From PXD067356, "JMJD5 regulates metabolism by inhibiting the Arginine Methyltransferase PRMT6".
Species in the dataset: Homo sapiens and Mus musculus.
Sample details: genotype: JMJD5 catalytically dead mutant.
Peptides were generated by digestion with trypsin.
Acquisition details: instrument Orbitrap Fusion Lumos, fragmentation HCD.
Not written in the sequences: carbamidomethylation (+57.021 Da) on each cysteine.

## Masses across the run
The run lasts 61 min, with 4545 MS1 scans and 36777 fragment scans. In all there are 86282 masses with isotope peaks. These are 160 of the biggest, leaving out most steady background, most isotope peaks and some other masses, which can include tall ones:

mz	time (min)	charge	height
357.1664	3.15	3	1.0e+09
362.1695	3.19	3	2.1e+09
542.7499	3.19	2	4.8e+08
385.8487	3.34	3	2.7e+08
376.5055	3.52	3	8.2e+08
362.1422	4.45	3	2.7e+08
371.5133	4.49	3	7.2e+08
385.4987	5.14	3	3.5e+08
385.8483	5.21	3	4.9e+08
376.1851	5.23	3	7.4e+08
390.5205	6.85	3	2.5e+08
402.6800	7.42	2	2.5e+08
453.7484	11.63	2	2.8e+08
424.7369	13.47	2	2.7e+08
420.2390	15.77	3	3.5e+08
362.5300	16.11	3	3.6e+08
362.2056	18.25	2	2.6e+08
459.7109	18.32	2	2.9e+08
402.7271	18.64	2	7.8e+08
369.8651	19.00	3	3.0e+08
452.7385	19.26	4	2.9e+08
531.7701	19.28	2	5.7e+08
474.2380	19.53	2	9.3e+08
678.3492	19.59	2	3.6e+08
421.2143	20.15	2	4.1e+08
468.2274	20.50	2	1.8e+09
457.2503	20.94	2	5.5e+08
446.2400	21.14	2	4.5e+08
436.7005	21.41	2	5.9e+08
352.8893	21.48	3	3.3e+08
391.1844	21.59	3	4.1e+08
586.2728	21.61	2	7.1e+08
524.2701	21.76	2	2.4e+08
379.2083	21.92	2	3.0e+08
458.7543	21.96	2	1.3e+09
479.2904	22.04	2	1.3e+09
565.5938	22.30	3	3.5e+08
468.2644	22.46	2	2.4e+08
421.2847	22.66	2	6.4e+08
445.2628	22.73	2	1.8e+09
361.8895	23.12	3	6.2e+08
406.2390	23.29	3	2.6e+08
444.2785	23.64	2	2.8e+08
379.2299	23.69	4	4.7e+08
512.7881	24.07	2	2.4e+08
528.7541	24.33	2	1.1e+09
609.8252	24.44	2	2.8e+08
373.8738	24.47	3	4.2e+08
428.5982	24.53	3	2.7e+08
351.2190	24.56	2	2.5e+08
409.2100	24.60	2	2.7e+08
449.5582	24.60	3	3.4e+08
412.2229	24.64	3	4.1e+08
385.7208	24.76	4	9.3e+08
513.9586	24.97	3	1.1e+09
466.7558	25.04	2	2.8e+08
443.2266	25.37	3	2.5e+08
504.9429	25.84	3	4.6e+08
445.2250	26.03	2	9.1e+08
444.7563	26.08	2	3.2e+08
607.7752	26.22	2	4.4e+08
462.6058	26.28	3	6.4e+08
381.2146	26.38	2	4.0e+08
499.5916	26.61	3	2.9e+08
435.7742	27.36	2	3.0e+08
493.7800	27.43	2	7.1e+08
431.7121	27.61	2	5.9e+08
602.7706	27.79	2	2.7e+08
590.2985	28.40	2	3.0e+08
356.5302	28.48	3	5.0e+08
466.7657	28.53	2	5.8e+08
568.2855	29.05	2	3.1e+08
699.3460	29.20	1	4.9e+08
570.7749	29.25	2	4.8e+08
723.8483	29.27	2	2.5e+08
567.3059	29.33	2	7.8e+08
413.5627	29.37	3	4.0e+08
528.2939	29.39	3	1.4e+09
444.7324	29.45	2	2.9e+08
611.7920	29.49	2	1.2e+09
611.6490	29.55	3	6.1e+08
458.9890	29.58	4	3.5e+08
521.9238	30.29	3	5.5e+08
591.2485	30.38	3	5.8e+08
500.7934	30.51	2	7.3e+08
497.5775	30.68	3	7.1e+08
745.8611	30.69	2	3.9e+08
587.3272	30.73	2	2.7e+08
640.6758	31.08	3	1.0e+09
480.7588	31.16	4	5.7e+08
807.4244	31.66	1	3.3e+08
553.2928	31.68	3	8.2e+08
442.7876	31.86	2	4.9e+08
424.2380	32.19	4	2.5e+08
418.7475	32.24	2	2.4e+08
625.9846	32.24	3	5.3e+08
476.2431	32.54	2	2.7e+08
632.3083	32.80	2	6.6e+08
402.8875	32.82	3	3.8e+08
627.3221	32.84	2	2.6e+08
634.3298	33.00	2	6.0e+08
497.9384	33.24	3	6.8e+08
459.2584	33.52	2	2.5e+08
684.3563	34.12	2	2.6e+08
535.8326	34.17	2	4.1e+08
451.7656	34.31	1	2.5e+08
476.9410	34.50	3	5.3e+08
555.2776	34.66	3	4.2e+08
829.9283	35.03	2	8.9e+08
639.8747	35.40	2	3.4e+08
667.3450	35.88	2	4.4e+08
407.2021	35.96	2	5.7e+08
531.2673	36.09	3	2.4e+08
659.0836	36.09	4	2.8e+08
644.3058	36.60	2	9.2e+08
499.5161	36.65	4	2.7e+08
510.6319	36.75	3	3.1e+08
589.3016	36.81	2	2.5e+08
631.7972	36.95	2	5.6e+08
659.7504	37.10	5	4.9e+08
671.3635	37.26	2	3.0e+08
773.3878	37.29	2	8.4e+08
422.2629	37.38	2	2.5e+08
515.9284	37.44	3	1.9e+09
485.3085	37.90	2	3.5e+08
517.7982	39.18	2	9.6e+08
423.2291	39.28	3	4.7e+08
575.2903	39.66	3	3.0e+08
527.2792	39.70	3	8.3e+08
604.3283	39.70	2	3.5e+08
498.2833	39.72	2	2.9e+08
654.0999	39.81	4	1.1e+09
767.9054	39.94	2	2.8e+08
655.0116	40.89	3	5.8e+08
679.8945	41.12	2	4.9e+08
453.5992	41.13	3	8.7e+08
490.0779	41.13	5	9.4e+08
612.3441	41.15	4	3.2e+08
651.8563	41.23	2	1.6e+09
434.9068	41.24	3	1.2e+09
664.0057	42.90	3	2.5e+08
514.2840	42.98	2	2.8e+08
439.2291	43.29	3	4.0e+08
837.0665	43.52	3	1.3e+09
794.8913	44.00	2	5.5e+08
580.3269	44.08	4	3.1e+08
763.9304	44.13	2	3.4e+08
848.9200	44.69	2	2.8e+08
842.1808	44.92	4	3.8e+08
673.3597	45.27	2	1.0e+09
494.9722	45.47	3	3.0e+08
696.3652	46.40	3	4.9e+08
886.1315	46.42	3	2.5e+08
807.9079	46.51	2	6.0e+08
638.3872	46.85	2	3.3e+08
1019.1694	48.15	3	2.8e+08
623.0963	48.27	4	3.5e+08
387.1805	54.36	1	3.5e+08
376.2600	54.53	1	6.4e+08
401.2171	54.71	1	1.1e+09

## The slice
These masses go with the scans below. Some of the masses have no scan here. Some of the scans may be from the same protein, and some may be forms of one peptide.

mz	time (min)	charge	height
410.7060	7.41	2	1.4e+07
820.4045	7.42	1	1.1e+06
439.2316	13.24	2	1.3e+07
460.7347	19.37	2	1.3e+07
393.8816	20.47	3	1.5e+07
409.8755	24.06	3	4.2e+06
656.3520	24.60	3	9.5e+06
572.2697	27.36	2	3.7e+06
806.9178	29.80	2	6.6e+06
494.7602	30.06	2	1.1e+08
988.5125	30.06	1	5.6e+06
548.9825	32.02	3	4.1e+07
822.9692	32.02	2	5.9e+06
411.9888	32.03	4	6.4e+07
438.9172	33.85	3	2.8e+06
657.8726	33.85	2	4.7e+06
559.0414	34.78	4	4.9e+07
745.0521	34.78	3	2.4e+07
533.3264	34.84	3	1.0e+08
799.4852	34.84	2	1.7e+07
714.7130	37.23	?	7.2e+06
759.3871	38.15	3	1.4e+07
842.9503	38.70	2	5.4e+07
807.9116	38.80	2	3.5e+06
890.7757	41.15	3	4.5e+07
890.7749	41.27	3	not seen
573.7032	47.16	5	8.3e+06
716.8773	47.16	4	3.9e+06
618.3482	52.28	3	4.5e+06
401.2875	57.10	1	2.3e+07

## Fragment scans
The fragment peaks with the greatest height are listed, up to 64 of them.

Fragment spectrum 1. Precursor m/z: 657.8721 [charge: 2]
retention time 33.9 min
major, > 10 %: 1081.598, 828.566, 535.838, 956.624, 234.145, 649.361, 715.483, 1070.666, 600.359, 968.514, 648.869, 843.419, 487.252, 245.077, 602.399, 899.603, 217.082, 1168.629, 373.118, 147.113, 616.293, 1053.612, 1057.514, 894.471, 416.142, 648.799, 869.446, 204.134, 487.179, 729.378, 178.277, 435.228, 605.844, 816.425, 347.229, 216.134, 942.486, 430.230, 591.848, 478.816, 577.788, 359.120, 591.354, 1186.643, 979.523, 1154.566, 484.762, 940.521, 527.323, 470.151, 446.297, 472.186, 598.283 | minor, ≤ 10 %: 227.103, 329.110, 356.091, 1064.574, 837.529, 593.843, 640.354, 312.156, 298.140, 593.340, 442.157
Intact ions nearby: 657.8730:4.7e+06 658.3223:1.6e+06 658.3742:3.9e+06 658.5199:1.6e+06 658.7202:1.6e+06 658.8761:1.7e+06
Proposed sequence: DENGALIRVISK
Probability correct: 0.99
Runners-up: nothing close
Source protein: Protein phosphatase 1 regulatory subunit 12A (PPP1R12A, O14974) (or a close relative)
Peak identities: 147.113 -> y1 | 216.134 -> y2-H2O | 217.082 -> a2 | 234.145 -> y2 | 245.077 -> b2 | 347.229 -> y3 | 359.120 -> b3 | 416.142 -> b4 | 435.228 -> b8^2 | 446.297 -> y4 | 470.151 -> b5-NH3 | 478.816 -> y9^2 | 484.762 -> b9^2 | 487.179 -> b5 | 527.323 -> y10-NH3^2 | 535.838 -> y10^2 | 591.354 -> y11-H2O^2 | 591.848 -> y11-NH3^2 | 600.359 -> y11^2 | 602.399 -> y5 | 648.869 -> precursor-H2O^2 | 649.361 -> precursor-NH3^2 | 715.483 -> y6 | 828.566 -> y7 | 869.446 -> b8 | 899.603 -> y8 | 940.521 -> a9 | 956.624 -> y9 | 968.514 -> b9 | 1053.612 -> a10 | 1064.574 -> b10-NH3 | 1070.666 -> y10 | 1081.598 -> b10 | 1168.629 -> b11

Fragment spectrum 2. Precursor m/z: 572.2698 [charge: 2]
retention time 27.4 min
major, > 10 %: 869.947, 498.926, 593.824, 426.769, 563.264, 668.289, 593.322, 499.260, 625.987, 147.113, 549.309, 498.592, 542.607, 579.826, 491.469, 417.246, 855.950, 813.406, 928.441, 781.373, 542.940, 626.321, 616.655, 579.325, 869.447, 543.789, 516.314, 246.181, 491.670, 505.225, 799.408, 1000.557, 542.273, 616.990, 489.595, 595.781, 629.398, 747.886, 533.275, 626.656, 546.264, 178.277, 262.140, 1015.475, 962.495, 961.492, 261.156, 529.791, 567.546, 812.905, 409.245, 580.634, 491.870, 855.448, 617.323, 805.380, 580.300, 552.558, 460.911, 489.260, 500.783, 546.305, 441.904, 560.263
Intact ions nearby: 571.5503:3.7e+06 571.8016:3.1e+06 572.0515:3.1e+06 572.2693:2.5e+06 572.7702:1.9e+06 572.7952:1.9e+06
Proposed sequence: QSFLYNEDK
Probability correct: 0.99
Runners-up: nothing close
Source protein: O(6)-methylguanine-induced apoptosis 2 (STPG1, Q5TH74)
Peak identities: 147.113 -> y1 | 262.140 -> y2 | 505.225 -> y4 | 563.264 -> precursor-H2O^2 | 668.289 -> y5 | 781.373 -> y6 | 928.441 -> y7 | 1015.475 -> y8

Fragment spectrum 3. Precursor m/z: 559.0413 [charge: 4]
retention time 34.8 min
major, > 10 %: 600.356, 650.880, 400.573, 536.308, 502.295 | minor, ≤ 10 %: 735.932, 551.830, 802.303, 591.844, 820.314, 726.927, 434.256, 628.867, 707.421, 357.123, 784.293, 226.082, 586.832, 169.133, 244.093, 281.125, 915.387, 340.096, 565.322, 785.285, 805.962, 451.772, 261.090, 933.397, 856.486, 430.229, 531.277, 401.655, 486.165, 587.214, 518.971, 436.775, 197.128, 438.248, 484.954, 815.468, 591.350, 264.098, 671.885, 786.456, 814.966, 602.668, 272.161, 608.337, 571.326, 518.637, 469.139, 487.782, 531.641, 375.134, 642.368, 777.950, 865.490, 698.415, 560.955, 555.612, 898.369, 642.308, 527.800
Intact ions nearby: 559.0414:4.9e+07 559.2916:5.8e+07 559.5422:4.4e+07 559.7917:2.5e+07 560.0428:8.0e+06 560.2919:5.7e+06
Proposed sequence: ENMETGTGLTPVMTQALRRK
Probability correct: 0.99
Runners-up: nothing close
Source protein: Proline-rich protein 11 (PRR11, Q96HE9)
Peak identities: 169.133 -> int(PV-CO) | 197.128 -> int(PV) | 226.082 -> b2-H2O | 244.093 -> b2 | 261.090 -> int(ME) | 272.161 -> int(TGL) | 357.123 -> b3-H2O | 375.134 -> b3 | 400.573 -> y10^3 | 434.256 -> y11^3 | 436.775 -> y7^2 | 486.165 -> b4-H2O | 502.295 -> y8^2 | 551.830 -> y9^2 | 587.214 -> b5-H2O | 591.350 -> y10-H2O^2 | 591.844 -> y10-NH3^2 | 600.356 -> y10^2 | 642.368 -> y11-NH3^2 | 650.880 -> y11^2 | 698.415 -> y12-H2O^2 | 707.421 -> y12^2 | 726.927 -> y13-H2O^2 | 735.932 -> y13^2 | 777.950 -> y14-NH3^2 | 786.456 -> y14^2 | 802.303 -> b8-H2O | 805.962 -> y15-H2O^2 | 814.966 -> y15^2 | 815.468 -> y15^2 iso1 | 820.314 -> b8 | 856.486 -> y16-H2O^2 | 865.490 -> y16^2 | 915.387 -> b9-H2O | 933.397 -> b9

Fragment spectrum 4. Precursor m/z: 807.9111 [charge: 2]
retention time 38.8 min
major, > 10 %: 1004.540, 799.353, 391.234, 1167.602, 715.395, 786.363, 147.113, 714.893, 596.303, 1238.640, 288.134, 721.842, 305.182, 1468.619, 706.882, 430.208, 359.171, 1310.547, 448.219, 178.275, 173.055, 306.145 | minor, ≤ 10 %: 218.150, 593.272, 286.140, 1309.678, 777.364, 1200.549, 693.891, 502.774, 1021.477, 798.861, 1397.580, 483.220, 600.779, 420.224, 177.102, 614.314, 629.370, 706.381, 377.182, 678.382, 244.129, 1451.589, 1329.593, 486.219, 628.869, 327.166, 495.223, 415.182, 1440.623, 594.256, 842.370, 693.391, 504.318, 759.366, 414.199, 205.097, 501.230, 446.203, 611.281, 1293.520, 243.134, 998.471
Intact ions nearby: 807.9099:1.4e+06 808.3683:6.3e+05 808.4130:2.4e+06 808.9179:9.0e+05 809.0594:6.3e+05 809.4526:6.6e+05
Proposed sequence: GFTAAYPTQSSIPFK
Probability correct: 0.99
Runners-up: nothing close
Source protein: O(6)-methylguanine-induced apoptosis 2 (STPG1, Q5TH74)
Peak identities: 147.113 -> y1 | 177.102 -> a2 | 205.097 -> b2 | 244.129 -> int(TAA) | 288.134 -> b3-H2O | 306.145 -> b3 | 327.166 -> int(PTQ) | 359.171 -> b4-H2O | 377.182 -> b4 | 391.234 -> y3 | 414.199 -> int(PTQS) | 420.224 -> a5 | 430.208 -> b5-H2O | 448.219 -> b5 | 501.230 -> int(PTQSS) | 502.774 -> y9^2 | 504.318 -> y4 | 593.272 -> b6-H2O | 611.281 -> b6 | 614.314 -> int(PTQSSI) | 678.382 -> y6 | 1004.540 -> y9 | 1167.602 -> y10 | 1238.640 -> y11 | 1309.678 -> y12

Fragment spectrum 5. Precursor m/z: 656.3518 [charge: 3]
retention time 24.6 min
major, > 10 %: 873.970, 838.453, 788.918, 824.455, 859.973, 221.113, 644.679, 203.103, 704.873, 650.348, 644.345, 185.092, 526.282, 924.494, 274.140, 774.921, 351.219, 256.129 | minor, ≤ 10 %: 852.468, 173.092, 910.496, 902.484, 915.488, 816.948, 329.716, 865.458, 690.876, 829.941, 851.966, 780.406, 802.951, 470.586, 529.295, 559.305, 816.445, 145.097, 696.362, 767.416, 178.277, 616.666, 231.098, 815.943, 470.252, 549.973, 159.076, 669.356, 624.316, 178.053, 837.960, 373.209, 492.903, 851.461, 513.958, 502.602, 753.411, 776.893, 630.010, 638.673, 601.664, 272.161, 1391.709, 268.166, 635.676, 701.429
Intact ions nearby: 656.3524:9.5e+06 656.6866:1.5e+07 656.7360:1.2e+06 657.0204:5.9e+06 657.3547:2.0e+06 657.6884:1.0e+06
Proposed sequence: unidentified

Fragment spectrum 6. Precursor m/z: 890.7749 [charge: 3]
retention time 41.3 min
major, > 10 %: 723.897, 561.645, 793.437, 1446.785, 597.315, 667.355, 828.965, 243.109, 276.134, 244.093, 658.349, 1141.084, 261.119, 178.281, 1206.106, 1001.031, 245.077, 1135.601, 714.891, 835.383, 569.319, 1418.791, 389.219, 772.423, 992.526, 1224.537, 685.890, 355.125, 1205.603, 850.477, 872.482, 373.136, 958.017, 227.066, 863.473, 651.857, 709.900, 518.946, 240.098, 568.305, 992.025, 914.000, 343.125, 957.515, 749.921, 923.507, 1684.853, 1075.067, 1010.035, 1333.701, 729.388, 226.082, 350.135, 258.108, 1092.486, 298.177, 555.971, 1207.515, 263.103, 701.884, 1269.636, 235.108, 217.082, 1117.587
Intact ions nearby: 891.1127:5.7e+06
Proposed sequence: FQLAHPRSPTPTLPLSTSSFDEQN
Probability correct: 0.99
Runners-up: nothing close
Source protein: Proline-rich protein 11 (PRR11, Q96HE9)
Peak identities: 217.082 -> int(DE-CO) | 227.066 -> int(DE-H2O) | 235.108 -> int(SF) | 240.098 -> int(EQ-H2O) | 243.109 -> y2-H2O | 244.093 -> y2-NH3 | 245.077 -> int(DE) | 258.108 -> int(EQ) | 261.119 -> y2 | 263.103 -> int(FD) | 276.134 -> b2 | 298.177 -> int(PLS) | 350.135 -> int(SFD) | 373.136 -> y3-NH3 | 389.219 -> b3 | 568.305 -> b10^2 | 569.319 -> a5 | 597.315 -> b5 | 658.349 -> b12-H2O^2 | 667.355 -> b12^2 | 714.891 -> b13-H2O^2 | 723.897 -> b13^2 | 772.423 -> b14^2 | 828.965 -> b15^2 | 850.477 -> b7 | 863.473 -> b16-H2O^2 | 872.482 -> b16^2 | 914.000 -> b17-H2O^2 | 957.515 -> b18-H2O^2 | 958.017 -> b18-H2O^2 iso1 | 1001.031 -> b19-H2O^2 | 1010.035 -> b19^2 | 1075.067 -> b20-NH3^2 | 1117.587 -> b10-H2O | 1135.601 -> b10 | 1141.084 -> b21^2 | 1205.603 -> b22^2 | 1206.106 -> b22^2 iso1 | 1207.515 -> y11-NH3 | 1224.537 -> y11 | 1269.636 -> b23^2 | 1333.701 -> b12 | 1418.791 -> a13 | 1446.785 -> b13

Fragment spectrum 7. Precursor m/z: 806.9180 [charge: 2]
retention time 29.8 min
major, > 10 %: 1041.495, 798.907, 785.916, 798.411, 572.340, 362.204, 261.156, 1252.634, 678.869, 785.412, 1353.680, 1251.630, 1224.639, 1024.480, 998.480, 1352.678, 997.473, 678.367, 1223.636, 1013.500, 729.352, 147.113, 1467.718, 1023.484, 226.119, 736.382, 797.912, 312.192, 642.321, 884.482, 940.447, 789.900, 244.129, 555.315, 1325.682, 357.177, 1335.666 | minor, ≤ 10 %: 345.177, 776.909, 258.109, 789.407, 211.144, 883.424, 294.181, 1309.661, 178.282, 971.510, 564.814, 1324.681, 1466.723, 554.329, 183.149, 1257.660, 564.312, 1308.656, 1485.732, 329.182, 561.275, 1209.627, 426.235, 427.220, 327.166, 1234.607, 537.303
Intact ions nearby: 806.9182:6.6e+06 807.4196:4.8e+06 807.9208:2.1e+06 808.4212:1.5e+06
Proposed sequence: (carb)-VDVERSPGGTPLTNK
Probability correct: 0.85
Runners-up: nothing close
Source protein: Proline-rich protein 11 (PRR11, Q96HE9)
Peak identities: 147.113 -> y1 | 183.149 -> int(PL-CO) | 211.144 -> int(PL) | 244.129 -> y2-NH3 | 258.109 -> b2 | 261.156 -> y2 | 294.181 -> int(TPL-H2O) | 312.192 -> int(TPL) | 329.182 -> a3 | 345.177 -> y3-NH3 | 357.177 -> b3 | 362.204 -> y3 | 426.235 -> int(PLTN) | 554.329 -> y5-H2O | 555.315 -> y5-NH3 | 564.312 -> y11^2 | 564.814 -> y11^2 iso1 | 572.340 -> y5 | 642.321 -> b5 | 678.367 -> y13^2 | 729.352 -> b6 | 797.912 -> precursor-H2O^2 | 798.411 -> precursor-NH3^2 | 798.907 -> precursor-NH3^2 iso1 | 883.424 -> b8 | 884.482 -> y9 | 940.447 -> b9 | 971.510 -> y10 | 1013.500 -> a10 | 1023.484 -> b10-H2O | 1024.480 -> b10-H2O iso1 | 1041.495 -> b10 | 1223.636 -> a12 | 1224.639 -> a12 iso1 | 1234.607 -> b12-NH3 | 1251.630 -> b12 | 1324.681 -> a13 | 1325.682 -> a13 iso1 | 1352.678 -> b13 | 1353.680 -> b13 iso1 | 1466.723 -> b14

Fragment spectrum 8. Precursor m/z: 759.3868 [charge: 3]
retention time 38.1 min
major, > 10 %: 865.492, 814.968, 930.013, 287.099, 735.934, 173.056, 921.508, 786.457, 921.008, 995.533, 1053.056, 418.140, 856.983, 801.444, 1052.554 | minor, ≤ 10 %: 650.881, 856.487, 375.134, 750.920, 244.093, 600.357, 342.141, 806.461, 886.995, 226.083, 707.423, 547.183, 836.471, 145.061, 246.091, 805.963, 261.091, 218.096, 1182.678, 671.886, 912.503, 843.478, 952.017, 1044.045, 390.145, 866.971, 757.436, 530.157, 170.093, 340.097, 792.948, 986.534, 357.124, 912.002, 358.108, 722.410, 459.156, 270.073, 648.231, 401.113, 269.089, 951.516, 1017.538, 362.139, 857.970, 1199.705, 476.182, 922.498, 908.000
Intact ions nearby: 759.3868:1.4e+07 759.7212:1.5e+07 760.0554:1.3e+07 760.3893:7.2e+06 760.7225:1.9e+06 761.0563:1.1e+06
Against scan 3, the neutral mass is about 43.00 Da heavier. The peaks in common include scan 3's y10^2, y11^2, y12^2, y13^2, y14^2, y15^2 and y16^2. Shifted by that mass: scan 3's b2 to 287.099, b3 to 418.140.
Proposed sequence: (carb)-ENMETGTGLTPVMTQALRRK
Probability correct: 0.90
Runners-up: nothing close
Source protein: Proline-rich protein 11 (PRR11, Q96HE9)
Peak identities: 145.061 -> a1 | 173.056 -> b1 | 218.096 -> int(NM-CO) | 246.091 -> int(NM) | 261.091 -> int(ME) | 269.089 -> b2-H2O | 270.073 -> b2-NH3 | 287.099 -> b2 | 357.124 -> int(NME-H2O) | 362.139 -> int(MET) | 375.134 -> int(NME) | 390.145 -> a3 | 401.113 -> b3-NH3 | 418.140 -> b3 | 476.182 -> int(NMET) | 530.157 -> b4-NH3 | 547.183 -> b4 | 600.357 -> y10^2 | 648.231 -> b5 | 650.881 -> y11^2 | 707.423 -> y12^2 | 735.934 -> y13^2 | 786.457 -> y14^2 | 805.963 -> y15-H2O^2 | 806.461 -> y15-NH3^2 | 814.968 -> y15^2 | 856.487 -> y16-H2O^2 | 856.983 -> y16-NH3^2 | 865.492 -> y16^2 | 921.008 -> y17-H2O^2 | 921.508 -> y17-NH3^2 | 930.013 -> y17^2 | 986.534 -> y18-H2O^2 | 995.533 -> y18^2 | 1044.045 -> y19-NH3^2 | 1052.554 -> y19^2 | 1053.056 -> y19^2 iso1 | 1182.678 -> y10-NH3 | 1199.705 -> y10

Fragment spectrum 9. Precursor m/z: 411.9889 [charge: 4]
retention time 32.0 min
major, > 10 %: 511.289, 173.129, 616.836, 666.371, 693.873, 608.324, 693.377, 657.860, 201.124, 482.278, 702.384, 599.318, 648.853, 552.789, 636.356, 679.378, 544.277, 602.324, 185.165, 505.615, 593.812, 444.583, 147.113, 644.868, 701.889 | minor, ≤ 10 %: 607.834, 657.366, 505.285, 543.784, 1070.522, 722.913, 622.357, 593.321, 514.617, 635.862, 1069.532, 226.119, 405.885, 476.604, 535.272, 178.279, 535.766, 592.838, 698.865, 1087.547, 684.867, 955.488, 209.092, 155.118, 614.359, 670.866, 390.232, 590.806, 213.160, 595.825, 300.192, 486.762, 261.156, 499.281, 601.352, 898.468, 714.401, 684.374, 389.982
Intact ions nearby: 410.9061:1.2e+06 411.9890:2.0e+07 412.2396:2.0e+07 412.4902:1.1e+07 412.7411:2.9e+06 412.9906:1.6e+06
Proposed sequence: LSIVPVRRGYWGNK
Probability correct: 0.90
Runners-up: nothing close
Source protein: Small ribosomal subunit protein uS5 (RPS2, P15880)
Peak identities: 147.113 -> y1 | 173.129 -> a2 | 185.165 -> int(IV-CO) | 201.124 -> b2 | 213.160 -> int(IV) | 261.156 -> y2 | 300.192 -> int(SIV) | 444.583 -> y11^3 | 482.278 -> y12^3 | 511.289 -> y13^3 | 608.324 -> y10-NH3^2 | 616.836 -> y10^2 | 657.860 -> y11-NH3^2 | 666.371 -> y11^2 | 714.401 -> y12-NH3^2 | 722.913 -> y12^2

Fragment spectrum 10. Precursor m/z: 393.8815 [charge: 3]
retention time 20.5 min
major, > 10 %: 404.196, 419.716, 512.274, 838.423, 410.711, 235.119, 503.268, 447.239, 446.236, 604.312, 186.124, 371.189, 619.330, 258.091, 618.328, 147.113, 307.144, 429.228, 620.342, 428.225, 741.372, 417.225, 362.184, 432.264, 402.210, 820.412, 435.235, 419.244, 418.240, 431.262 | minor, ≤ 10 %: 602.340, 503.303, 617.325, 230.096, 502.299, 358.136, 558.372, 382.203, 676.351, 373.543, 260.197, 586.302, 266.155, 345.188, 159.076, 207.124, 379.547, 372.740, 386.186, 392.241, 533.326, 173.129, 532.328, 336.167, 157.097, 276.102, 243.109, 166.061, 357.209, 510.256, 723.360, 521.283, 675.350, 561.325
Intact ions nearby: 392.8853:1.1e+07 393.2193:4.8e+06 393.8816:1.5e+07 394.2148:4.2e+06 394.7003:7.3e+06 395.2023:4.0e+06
Proposed sequence: (carb)-IGKPHTVPCK
Probability correct: 0.90
Runners-up: nothing close
Source protein: Small ribosomal subunit protein uS5 (RPS2, P15880)
Peak identities: 147.113 -> y1 | 157.097 -> b1 | 186.124 -> a2 | 207.124 -> int(PH-CO) | 230.096 -> int(PC-CO) | 235.119 -> int(PH) | 258.091 -> int(PC) | 307.144 -> y2 | 336.167 -> int(PHT) | 362.184 -> y6-H2O^2 | 371.189 -> y6^2 | 386.186 -> y3-H2O | 404.196 -> y3 | 410.711 -> y7-H2O^2 | 419.716 -> y7^2 | 435.235 -> int(PHTV) | 503.268 -> y4 | 512.274 -> y9^2 | 586.302 -> y5-H2O | 604.312 -> y5 | 723.360 -> y6-H2O | 741.372 -> y6 | 820.412 -> y7-H2O | 838.423 -> y7

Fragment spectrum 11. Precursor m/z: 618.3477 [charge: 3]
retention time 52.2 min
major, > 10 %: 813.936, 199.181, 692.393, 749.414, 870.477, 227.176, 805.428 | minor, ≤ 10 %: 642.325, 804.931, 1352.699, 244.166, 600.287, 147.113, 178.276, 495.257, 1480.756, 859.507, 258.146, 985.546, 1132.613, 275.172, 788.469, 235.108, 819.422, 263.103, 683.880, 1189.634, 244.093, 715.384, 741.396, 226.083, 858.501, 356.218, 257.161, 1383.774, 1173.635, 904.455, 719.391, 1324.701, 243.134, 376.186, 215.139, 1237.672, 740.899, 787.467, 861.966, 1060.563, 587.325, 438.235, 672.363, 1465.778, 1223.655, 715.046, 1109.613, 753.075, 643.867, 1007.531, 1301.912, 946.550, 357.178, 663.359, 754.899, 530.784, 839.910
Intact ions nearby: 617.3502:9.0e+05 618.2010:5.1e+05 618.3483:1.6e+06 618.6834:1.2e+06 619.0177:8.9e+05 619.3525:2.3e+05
Proposed sequence: LIENPLLRYVFGYQK
Probability correct: 0.99
Runners-up: nothing close
Source protein: SHC SH2 domain-binding protein 1 (SHCBP1, Q8NEM2)
Peak identities: 147.113 -> y1 | 199.181 -> a2 | 215.139 -> int(IE-CO) | 226.083 -> int(EN-H2O) | 227.176 -> b2 | 243.134 -> int(IE) | 244.093 -> int(EN) | 257.161 -> y2-H2O | 258.146 -> y2-NH3 | 275.172 -> y2 | 356.218 -> b3 | 357.178 -> int(IEN) | 438.235 -> y3 | 495.257 -> y4 | 530.784 -> y8^2 | 587.325 -> y9^2 | 642.325 -> y5 | 643.867 -> y10^2 | 683.880 -> y11-NH3^2 | 692.393 -> y11^2 | 740.899 -> y12-NH3^2 | 741.396 -> y6 | 749.414 -> y12^2 | 804.931 -> y13-H2O^2 | 805.428 -> y13-NH3^2 | 813.936 -> y13^2 | 861.966 -> y14-NH3^2 | 870.477 -> y14^2 | 904.455 -> y7 | 1060.563 -> y8 | 1173.635 -> y9 | 1383.774 -> y11

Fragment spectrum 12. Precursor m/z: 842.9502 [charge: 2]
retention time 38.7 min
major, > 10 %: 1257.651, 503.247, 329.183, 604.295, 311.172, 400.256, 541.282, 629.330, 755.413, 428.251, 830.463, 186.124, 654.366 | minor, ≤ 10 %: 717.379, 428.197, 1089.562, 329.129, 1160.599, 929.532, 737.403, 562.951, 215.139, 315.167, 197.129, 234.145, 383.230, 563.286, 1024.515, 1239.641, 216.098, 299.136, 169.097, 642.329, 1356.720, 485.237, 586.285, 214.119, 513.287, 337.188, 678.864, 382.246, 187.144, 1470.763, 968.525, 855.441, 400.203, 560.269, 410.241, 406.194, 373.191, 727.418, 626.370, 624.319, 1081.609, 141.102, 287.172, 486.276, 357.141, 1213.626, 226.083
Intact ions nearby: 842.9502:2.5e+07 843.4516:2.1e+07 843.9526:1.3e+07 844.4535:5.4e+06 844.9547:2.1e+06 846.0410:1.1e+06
Proposed sequence: LTNVPACVLITPGDSK
Probability correct: 0.99
Runners-up: nothing close
Source protein: Proline-rich protein 11 (PRR11, Q96HE9)
Peak identities: 141.102 -> int(PA-CO) | 169.097 -> int(PA) | 186.124 -> int(NV-CO) | 187.144 -> a2 | 197.129 -> b2-H2O | 214.119 -> int(NV) | 215.139 -> b2 | 216.098 -> int(TN) | 234.145 -> y2 | 311.172 -> b3-H2O | 315.167 -> int(TNV) | 329.129 -> int(PAC) | 329.183 -> b3 | 357.141 -> int(PGDS) | 373.191 -> int(CVL) | 400.256 -> a4 | 406.194 -> y4 | 410.241 -> b4-H2O | 428.197 -> int(VPAC) | 428.251 -> b4 | 485.237 -> y5-H2O | 486.276 -> int(CVLI) | 503.247 -> y5 | 541.282 -> int(PACVL) | 586.285 -> y6-H2O | 604.295 -> y6 | 629.330 -> y12^2 | 654.366 -> int(PACVLI) | 678.864 -> y13^2 | 717.379 -> y7 | 830.463 -> y8 | 855.441 -> b8 | 929.532 -> y9 | 968.525 -> b9 | 1081.609 -> b10 | 1089.562 -> y10 | 1160.599 -> y11 | 1239.641 -> y12-H2O | 1257.651 -> y12 | 1356.720 -> y13 | 1470.763 -> y14

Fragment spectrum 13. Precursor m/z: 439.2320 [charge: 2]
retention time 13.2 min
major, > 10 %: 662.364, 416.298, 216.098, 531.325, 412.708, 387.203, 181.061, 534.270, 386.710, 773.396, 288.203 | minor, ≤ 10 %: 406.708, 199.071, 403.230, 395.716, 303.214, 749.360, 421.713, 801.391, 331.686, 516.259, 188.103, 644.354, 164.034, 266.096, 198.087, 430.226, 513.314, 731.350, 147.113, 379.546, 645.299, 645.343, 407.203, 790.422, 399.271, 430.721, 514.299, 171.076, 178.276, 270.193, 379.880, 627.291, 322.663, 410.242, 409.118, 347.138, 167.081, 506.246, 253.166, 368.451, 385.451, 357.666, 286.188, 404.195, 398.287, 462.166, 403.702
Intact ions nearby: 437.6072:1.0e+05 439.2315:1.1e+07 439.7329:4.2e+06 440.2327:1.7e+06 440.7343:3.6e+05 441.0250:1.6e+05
Proposed sequence: SQMDLRK
Probability correct: 0.99
Runners-up: nothing close
Source protein: Proline-rich protein 11 (PRR11, Q96HE9)
Peak identities: 147.113 -> y1 | 188.103 -> a2 | 198.087 -> b2-H2O | 199.071 -> b2-NH3 | 216.098 -> b2 | 270.193 -> int(LR) | 286.188 -> y2-NH3 | 303.214 -> y2 | 331.686 -> y5^2 | 347.138 -> b3 | 357.666 -> b6-NH3^2 | 386.710 -> y6-H2O^2 | 387.203 -> y6-NH3^2 | 395.716 -> y6^2 | 398.287 -> y3-H2O | 399.271 -> y3-NH3 | 416.298 -> y3 | 430.226 -> precursor-H2O^2 | 430.721 -> precursor-NH3^2 | 462.166 -> b4 | 513.314 -> y4-H2O | 514.299 -> y4-NH3 | 516.259 -> int(MDLR) | 531.325 -> y4 | 644.354 -> y5-H2O | 645.343 -> y5-NH3 | 662.364 -> y5 | 731.350 -> b6 | 773.396 -> y6-NH3 | 790.422 -> y6

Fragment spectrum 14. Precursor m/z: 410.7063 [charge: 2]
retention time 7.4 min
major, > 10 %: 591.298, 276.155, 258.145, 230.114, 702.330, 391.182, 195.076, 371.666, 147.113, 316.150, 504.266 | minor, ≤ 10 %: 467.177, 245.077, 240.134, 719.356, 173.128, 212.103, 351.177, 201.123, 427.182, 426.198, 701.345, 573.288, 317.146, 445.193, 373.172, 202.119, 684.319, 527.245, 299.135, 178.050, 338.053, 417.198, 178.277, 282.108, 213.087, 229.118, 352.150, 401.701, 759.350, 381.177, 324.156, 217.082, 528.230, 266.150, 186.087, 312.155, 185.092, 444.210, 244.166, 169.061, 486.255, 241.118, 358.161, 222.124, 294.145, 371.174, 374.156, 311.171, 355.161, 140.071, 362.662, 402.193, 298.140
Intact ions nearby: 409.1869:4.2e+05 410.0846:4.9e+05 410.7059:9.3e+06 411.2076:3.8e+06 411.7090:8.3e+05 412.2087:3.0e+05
Proposed sequence: TQSLDEK
Probability correct: 0.99
Runners-up: nothing close
Source protein: Proline-rich protein 11 (PRR11, Q96HE9)
Peak identities: 147.113 -> y1 | 173.128 -> int(SL-CO) | 201.123 -> int(SL) | 202.119 -> a2 | 212.103 -> b2-H2O | 213.087 -> b2-NH3 | 217.082 -> int(DE-CO) | 229.118 -> int(LD) | 230.114 -> b2 | 245.077 -> int(DE) | 258.145 -> y2-H2O | 276.155 -> y2 | 298.140 -> int(SLD-H2O) | 299.135 -> b3-H2O | 316.150 -> int(SLD) | 317.146 -> b3 | 351.177 -> y6-H2O^2 | 358.161 -> int(LDE) | 373.172 -> y3-H2O | 374.156 -> y3-NH3 | 391.182 -> y3 | 401.701 -> precursor-H2O^2 | 402.193 -> precursor-NH3^2 | 444.210 -> int(QSLD) | 445.193 -> int(SLDE) | 486.255 -> y4-H2O | 504.266 -> y4 | 527.245 -> b5-H2O | 528.230 -> b5-NH3 | 573.288 -> y5-H2O | 591.298 -> y5 | 701.345 -> y6-H2O | 702.330 -> y6-NH3 | 719.356 -> y6

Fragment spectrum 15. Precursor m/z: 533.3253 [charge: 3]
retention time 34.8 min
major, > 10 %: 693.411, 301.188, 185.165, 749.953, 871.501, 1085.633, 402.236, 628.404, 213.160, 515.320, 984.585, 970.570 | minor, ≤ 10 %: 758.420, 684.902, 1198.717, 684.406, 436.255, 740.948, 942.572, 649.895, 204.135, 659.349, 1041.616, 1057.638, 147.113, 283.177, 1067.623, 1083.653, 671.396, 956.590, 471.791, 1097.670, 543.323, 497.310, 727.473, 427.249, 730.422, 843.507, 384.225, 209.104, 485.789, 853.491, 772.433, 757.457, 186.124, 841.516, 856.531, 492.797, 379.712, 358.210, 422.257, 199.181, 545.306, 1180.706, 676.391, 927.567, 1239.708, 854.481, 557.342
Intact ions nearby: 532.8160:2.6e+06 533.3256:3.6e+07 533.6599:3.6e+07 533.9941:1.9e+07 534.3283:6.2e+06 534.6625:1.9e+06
Proposed sequence: VLSTRVTNVLITPGK
Probability correct: 0.99
Runners-up: nothing close
Source protein: Proline-rich protein 11 (PRR11, Q96HE9)
Peak identities: 147.113 -> y1 | 185.165 -> a2 | 186.124 -> y2-H2O | 204.135 -> y2 | 213.160 -> b2 | 283.177 -> y3-H2O | 301.188 -> y3 | 384.225 -> y4-H2O | 402.236 -> y4 | 427.249 -> b8-H2O^2 | 436.255 -> b8^2 | 485.789 -> b9^2 | 497.310 -> y5-H2O | 515.320 -> y5 | 557.342 -> b5 | 628.404 -> y6 | 649.895 -> y12^2 | 684.406 -> y13-H2O^2 | 684.902 -> y13-NH3^2 | 693.411 -> y13^2 | 727.473 -> y7 | 740.948 -> y14-H2O^2 | 749.953 -> y14^2 | 757.457 -> b7 | 841.516 -> y8 | 843.507 -> a8 | 853.491 -> b8-H2O | 854.481 -> b8-NH3 | 871.501 -> b8 | 942.572 -> y9 | 970.570 -> b9 | 1083.653 -> b10 | 1180.706 -> y11-NH3

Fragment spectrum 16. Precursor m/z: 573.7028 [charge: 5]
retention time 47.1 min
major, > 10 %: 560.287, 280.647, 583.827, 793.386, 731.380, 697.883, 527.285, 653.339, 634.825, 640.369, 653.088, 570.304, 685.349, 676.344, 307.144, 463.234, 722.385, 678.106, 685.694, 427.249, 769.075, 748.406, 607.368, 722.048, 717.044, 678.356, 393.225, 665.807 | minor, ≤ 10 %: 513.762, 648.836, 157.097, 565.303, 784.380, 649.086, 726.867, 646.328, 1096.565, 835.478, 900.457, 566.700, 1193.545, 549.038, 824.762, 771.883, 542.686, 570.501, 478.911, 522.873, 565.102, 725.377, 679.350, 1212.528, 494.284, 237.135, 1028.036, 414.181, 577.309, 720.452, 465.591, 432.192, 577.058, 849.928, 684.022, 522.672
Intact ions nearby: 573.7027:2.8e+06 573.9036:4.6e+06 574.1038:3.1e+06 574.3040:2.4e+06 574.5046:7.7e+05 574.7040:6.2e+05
Proposed sequence: (carb)-IVHSSMTRAIETTDIISRHLPGVCK
Probability correct: 0.85
Runners-up: nothing close
Source protein: Serine/threonine-protein phosphatase PGAM5, mitochondrial (PGAM5, Q96HS1)
Peak identities: 157.097 -> b1 | 237.135 -> int(VH) | 280.647 -> y5^2 | 307.144 -> y2 | 393.225 -> b3 | 414.181 -> int(PGVC) | 427.249 -> y11^3 | 463.234 -> y4 | 465.591 -> y12^3 | 494.284 -> int(ISRH) | 513.762 -> b9^2 | 522.672 -> y23^5 | 522.873 -> y23^5 iso1 | 527.285 -> y9^2 | 560.287 -> y5 | 570.304 -> b10^2 | 583.827 -> y10^2 | 634.825 -> b11^2 | 640.369 -> y11^2 | 676.344 -> b12-H2O^2 | 685.349 -> b12^2 | 685.694 -> b18^3 | 697.883 -> y12^2 | 726.867 -> b13-H2O^2 | 731.380 -> b19^3 | 748.406 -> y13^2 | 769.075 -> b20^3 | 784.380 -> b14-H2O^2 | 793.386 -> b14^2 | 824.762 -> y22^3 | 849.928 -> b15^2 | 1028.036 -> b18^2 | 1096.565 -> b19^2

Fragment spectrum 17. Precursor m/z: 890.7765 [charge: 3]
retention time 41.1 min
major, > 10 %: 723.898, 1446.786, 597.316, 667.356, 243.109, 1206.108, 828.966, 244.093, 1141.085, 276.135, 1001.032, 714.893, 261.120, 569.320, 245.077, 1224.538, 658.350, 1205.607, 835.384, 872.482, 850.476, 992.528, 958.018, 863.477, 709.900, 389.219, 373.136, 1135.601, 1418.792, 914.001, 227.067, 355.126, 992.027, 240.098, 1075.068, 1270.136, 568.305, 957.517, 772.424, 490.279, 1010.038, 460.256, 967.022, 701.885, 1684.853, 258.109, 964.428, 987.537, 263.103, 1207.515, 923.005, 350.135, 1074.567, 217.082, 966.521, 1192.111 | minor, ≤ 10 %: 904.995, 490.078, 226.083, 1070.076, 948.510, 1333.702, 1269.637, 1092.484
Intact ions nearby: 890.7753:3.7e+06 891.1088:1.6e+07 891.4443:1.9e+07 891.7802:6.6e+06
Same precursor as scan 6 and at about the same time. Shared peaks include scan 6's b15^2, b16^2, b19^2, b21^2, b22^2, b23^2, y2 and y11.
Proposed sequence: FQLAHPRSPTPTLPLSTSSFDEQN
Probability correct: 0.99
Runners-up: nothing close
Source protein: Proline-rich protein 11 (PRR11, Q96HE9)
Peak identities: 217.082 -> int(DE-CO) | 227.067 -> int(DE-H2O) | 240.098 -> int(EQ-H2O) | 243.109 -> y2-H2O | 244.093 -> y2-NH3 | 245.077 -> int(DE) | 258.109 -> int(EQ) | 261.120 -> y2 | 263.103 -> int(FD) | 276.135 -> b2 | 350.135 -> int(SFD) | 373.136 -> y3-NH3 | 389.219 -> b3 | 460.256 -> b4 | 568.305 -> b10^2 | 569.320 -> a5 | 597.316 -> b5 | 658.350 -> b12-H2O^2 | 667.356 -> b12^2 | 714.893 -> b13-H2O^2 | 723.898 -> b13^2 | 772.424 -> b14^2 | 828.966 -> b15^2 | 850.476 -> b7 | 863.477 -> b16-H2O^2 | 872.482 -> b16^2 | 914.001 -> b17-H2O^2 | 923.005 -> b17^2 | 957.517 -> b18-H2O^2 | 958.018 -> b18-NH3^2 | 966.521 -> b18^2 | 967.022 -> b18^2 iso1 | 1001.032 -> b19-H2O^2 | 1010.038 -> b19^2 | 1074.567 -> b20-H2O^2 | 1075.068 -> b20-NH3^2 | 1135.601 -> b10 | 1141.085 -> b21^2 | 1205.607 -> b22^2 | 1206.108 -> b22^2 iso1 | 1207.515 -> y11-NH3 | 1224.538 -> y11 | 1269.637 -> b23^2 | 1270.136 -> b23^2 iso1 | 1333.702 -> b12 | 1418.792 -> a13 | 1446.786 -> b13

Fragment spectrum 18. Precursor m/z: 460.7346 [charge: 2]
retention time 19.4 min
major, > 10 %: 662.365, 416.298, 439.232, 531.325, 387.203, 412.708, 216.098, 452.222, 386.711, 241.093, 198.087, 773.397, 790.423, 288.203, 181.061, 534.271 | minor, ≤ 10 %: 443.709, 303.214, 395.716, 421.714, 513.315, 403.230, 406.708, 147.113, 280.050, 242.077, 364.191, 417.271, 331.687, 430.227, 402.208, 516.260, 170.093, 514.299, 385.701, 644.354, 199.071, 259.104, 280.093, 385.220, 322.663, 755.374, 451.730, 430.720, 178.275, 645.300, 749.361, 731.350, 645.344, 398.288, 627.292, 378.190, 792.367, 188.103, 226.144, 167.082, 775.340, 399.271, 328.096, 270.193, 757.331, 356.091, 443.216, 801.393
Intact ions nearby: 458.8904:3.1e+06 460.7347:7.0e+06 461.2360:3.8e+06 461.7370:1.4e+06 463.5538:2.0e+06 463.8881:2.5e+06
Compared with scan 13, the neutral mass is about 43.01 Da heavier. The peaks in common include that scan's y1, y2, y3, y4, y5, y5^2, y6 and y6^2. Shifted by that mass: scan 13's b2 to 259.104.
Proposed sequence: (carb)-SQMDLRK
Probability correct: 0.90
Runners-up: nothing close
Source protein: Proline-rich protein 11 (PRR11, Q96HE9)
Peak identities: 147.113 -> y1 | 241.093 -> b2-H2O | 242.077 -> b2-NH3 | 259.104 -> b2 | 270.193 -> int(LR) | 303.214 -> y2 | 331.687 -> y5^2 | 385.220 -> int(DLR) | 386.711 -> y6-H2O^2 | 387.203 -> y6-NH3^2 | 395.716 -> y6^2 | 398.288 -> y3-H2O | 399.271 -> y3-NH3 | 416.298 -> y3 | 451.730 -> precursor-H2O^2 | 452.222 -> precursor-NH3^2 | 513.315 -> y4-H2O | 514.299 -> y4-NH3 | 516.260 -> int(MDLR) | 531.325 -> y4 | 644.354 -> y5-H2O | 645.344 -> y5-NH3 | 662.365 -> y5 | 757.331 -> b6-NH3 | 773.397 -> y6-NH3 | 790.423 -> y6

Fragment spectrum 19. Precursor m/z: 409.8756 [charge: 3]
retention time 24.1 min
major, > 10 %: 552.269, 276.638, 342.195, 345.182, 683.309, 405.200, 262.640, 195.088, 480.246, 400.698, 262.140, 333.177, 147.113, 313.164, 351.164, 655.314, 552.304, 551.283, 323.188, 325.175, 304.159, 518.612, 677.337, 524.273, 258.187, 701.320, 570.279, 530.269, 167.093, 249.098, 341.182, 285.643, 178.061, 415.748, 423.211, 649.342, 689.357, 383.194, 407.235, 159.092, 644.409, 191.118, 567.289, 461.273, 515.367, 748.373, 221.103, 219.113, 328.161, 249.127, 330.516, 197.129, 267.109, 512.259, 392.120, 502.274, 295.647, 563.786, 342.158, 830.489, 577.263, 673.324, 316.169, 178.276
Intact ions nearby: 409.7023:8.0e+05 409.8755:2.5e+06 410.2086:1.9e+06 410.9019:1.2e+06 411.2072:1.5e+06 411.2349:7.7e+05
Proposed sequence: TQRGSFAFADK
Probability correct: 0.99
Runners-up: nothing close
Source protein: O(6)-methylguanine-induced apoptosis 2 (STPG1, Q5TH74)
Peak identities: 147.113 -> y1 | 167.093 -> y3^2 | 262.140 -> y2 | 333.177 -> y3 | 480.246 -> y4 | 502.274 -> a5 | 512.259 -> b5-H2O | 530.269 -> b5 | 551.283 -> y5 | 563.786 -> y10^2 | 649.342 -> a6 | 677.337 -> b6 | 748.373 -> b7

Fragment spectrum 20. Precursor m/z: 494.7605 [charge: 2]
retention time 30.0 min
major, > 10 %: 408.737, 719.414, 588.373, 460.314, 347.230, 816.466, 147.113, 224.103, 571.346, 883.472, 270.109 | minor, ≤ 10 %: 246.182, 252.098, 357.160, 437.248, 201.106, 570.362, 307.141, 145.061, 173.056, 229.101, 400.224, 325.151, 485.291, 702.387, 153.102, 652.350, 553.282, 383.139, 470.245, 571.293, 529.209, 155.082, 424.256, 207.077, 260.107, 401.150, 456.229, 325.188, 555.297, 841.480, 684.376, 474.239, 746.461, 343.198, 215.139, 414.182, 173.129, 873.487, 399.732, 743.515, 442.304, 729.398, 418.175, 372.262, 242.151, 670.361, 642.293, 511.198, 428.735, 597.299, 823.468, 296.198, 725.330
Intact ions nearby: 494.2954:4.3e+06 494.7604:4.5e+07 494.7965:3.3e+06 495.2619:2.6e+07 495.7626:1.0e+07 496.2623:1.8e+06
Proposed sequence: DGPMQITVK
Probability correct: 0.99
Runners-up: nothing close
Source protein: Proline-rich protein 11 (PRR11, Q96HE9)
Peak identities: 145.061 -> a2 | 147.113 -> y1 | 155.082 -> int(GP) | 173.056 -> b2 | 201.106 -> int(PM-CO) | 215.139 -> int(IT) | 229.101 -> int(PM) | 242.151 -> int(QI) | 246.182 -> y2 | 252.098 -> b3-H2O | 260.107 -> int(MQ) | 270.109 -> b3 | 325.188 -> int(QIT-H2O) | 343.198 -> int(QIT) | 347.230 -> y3 | 357.160 -> int(PMQ) | 383.139 -> b4-H2O | 399.732 -> y7-H2O^2 | 400.224 -> y7-NH3^2 | 401.150 -> b4 | 408.737 -> y7^2 | 414.182 -> int(GPMQ) | 428.735 -> y8-NH3^2 | 437.248 -> y8^2 | 442.304 -> y4-H2O | 460.314 -> y4 | 470.245 -> int(PMQI) | 474.239 -> int(MQIT) | 511.198 -> b5-H2O | 529.209 -> b5 | 570.362 -> y5-H2O | 571.293 -> int(PMQIT) | 571.346 -> y5-NH3 | 588.373 -> y5 | 642.293 -> b6 | 670.361 -> int(PMQITV) | 702.387 -> y6-NH3 | 719.414 -> y6 | 725.330 -> b7-H2O | 816.466 -> y7 | 873.487 -> y8

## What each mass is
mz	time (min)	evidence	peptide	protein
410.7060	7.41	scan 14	TQSLDEK	PRR11
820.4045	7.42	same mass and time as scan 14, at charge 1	TQSLDEK	PRR11
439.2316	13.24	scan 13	SQMDLRK	PRR11
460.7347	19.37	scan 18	(carb)-SQMDLRK	PRR11
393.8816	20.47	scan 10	(carb)-IGKPHTVPCK	RPS2
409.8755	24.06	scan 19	TQRGSFAFADK	STPG1
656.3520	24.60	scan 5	not assigned	-
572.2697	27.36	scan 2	QSFLYNEDK	STPG1
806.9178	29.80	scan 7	(carb)-VDVERSPGGTPLTNK	PRR11
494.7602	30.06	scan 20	DGPMQITVK	PRR11
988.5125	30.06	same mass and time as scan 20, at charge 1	DGPMQITVK	PRR11
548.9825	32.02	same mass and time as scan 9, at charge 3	LSIVPVRRGYWGNK	RPS2
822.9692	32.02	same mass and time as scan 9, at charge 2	LSIVPVRRGYWGNK	RPS2
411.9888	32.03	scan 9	LSIVPVRRGYWGNK	RPS2
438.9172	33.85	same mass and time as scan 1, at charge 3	DENGALIRVISK	PPP1R12A (or a close relative)
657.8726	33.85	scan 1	DENGALIRVISK	PPP1R12A (or a close relative)
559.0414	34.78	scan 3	ENMETGTGLTPVMTQALRRK	PRR11
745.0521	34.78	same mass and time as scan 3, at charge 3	ENMETGTGLTPVMTQALRRK	PRR11
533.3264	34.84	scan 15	VLSTRVTNVLITPGK	PRR11
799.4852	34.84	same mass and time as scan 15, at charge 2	VLSTRVTNVLITPGK	PRR11
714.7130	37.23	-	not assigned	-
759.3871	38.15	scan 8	(carb)-ENMETGTGLTPVMTQALRRK	PRR11
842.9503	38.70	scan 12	LTNVPACVLITPGDSK	PRR11
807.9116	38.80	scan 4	GFTAAYPTQSSIPFK	STPG1
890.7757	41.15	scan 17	FQLAHPRSPTPTLPLSTSSFDEQN	PRR11
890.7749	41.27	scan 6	FQLAHPRSPTPTLPLSTSSFDEQN	PRR11
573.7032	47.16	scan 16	(carb)-IVHSSMTRAIETTDIISRHLPGVCK	PGAM5
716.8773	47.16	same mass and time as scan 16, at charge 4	(carb)-IVHSSMTRAIETTDIISRHLPGVCK	PGAM5
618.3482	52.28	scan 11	LIENPLLRYVFGYQK	SHCBP1
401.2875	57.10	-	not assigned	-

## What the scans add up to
- Scans 2, 4 and 19: 3 peptides of O(6)-methylguanine-induced apoptosis 2 (STPG1, Q5TH74). These scans cover residues 24-38, 176-186 and 320-328 of its 334 residues.
- Scans 3, 6, 7, 8, 12, 13, 14, 15, 17, 18 and 20: 8 peptides of Proline-rich protein 11 (PRR11, Q96HE9). These scans cover residues 155-170, 222-230, 240-246, 276-297 and 302-360 of its 360 residues.
- Scans 9 and 10: 2 peptides of Small ribosomal subunit protein uS5 (RPS2, P15880). These scans cover residues 160-183 of its 293 residues.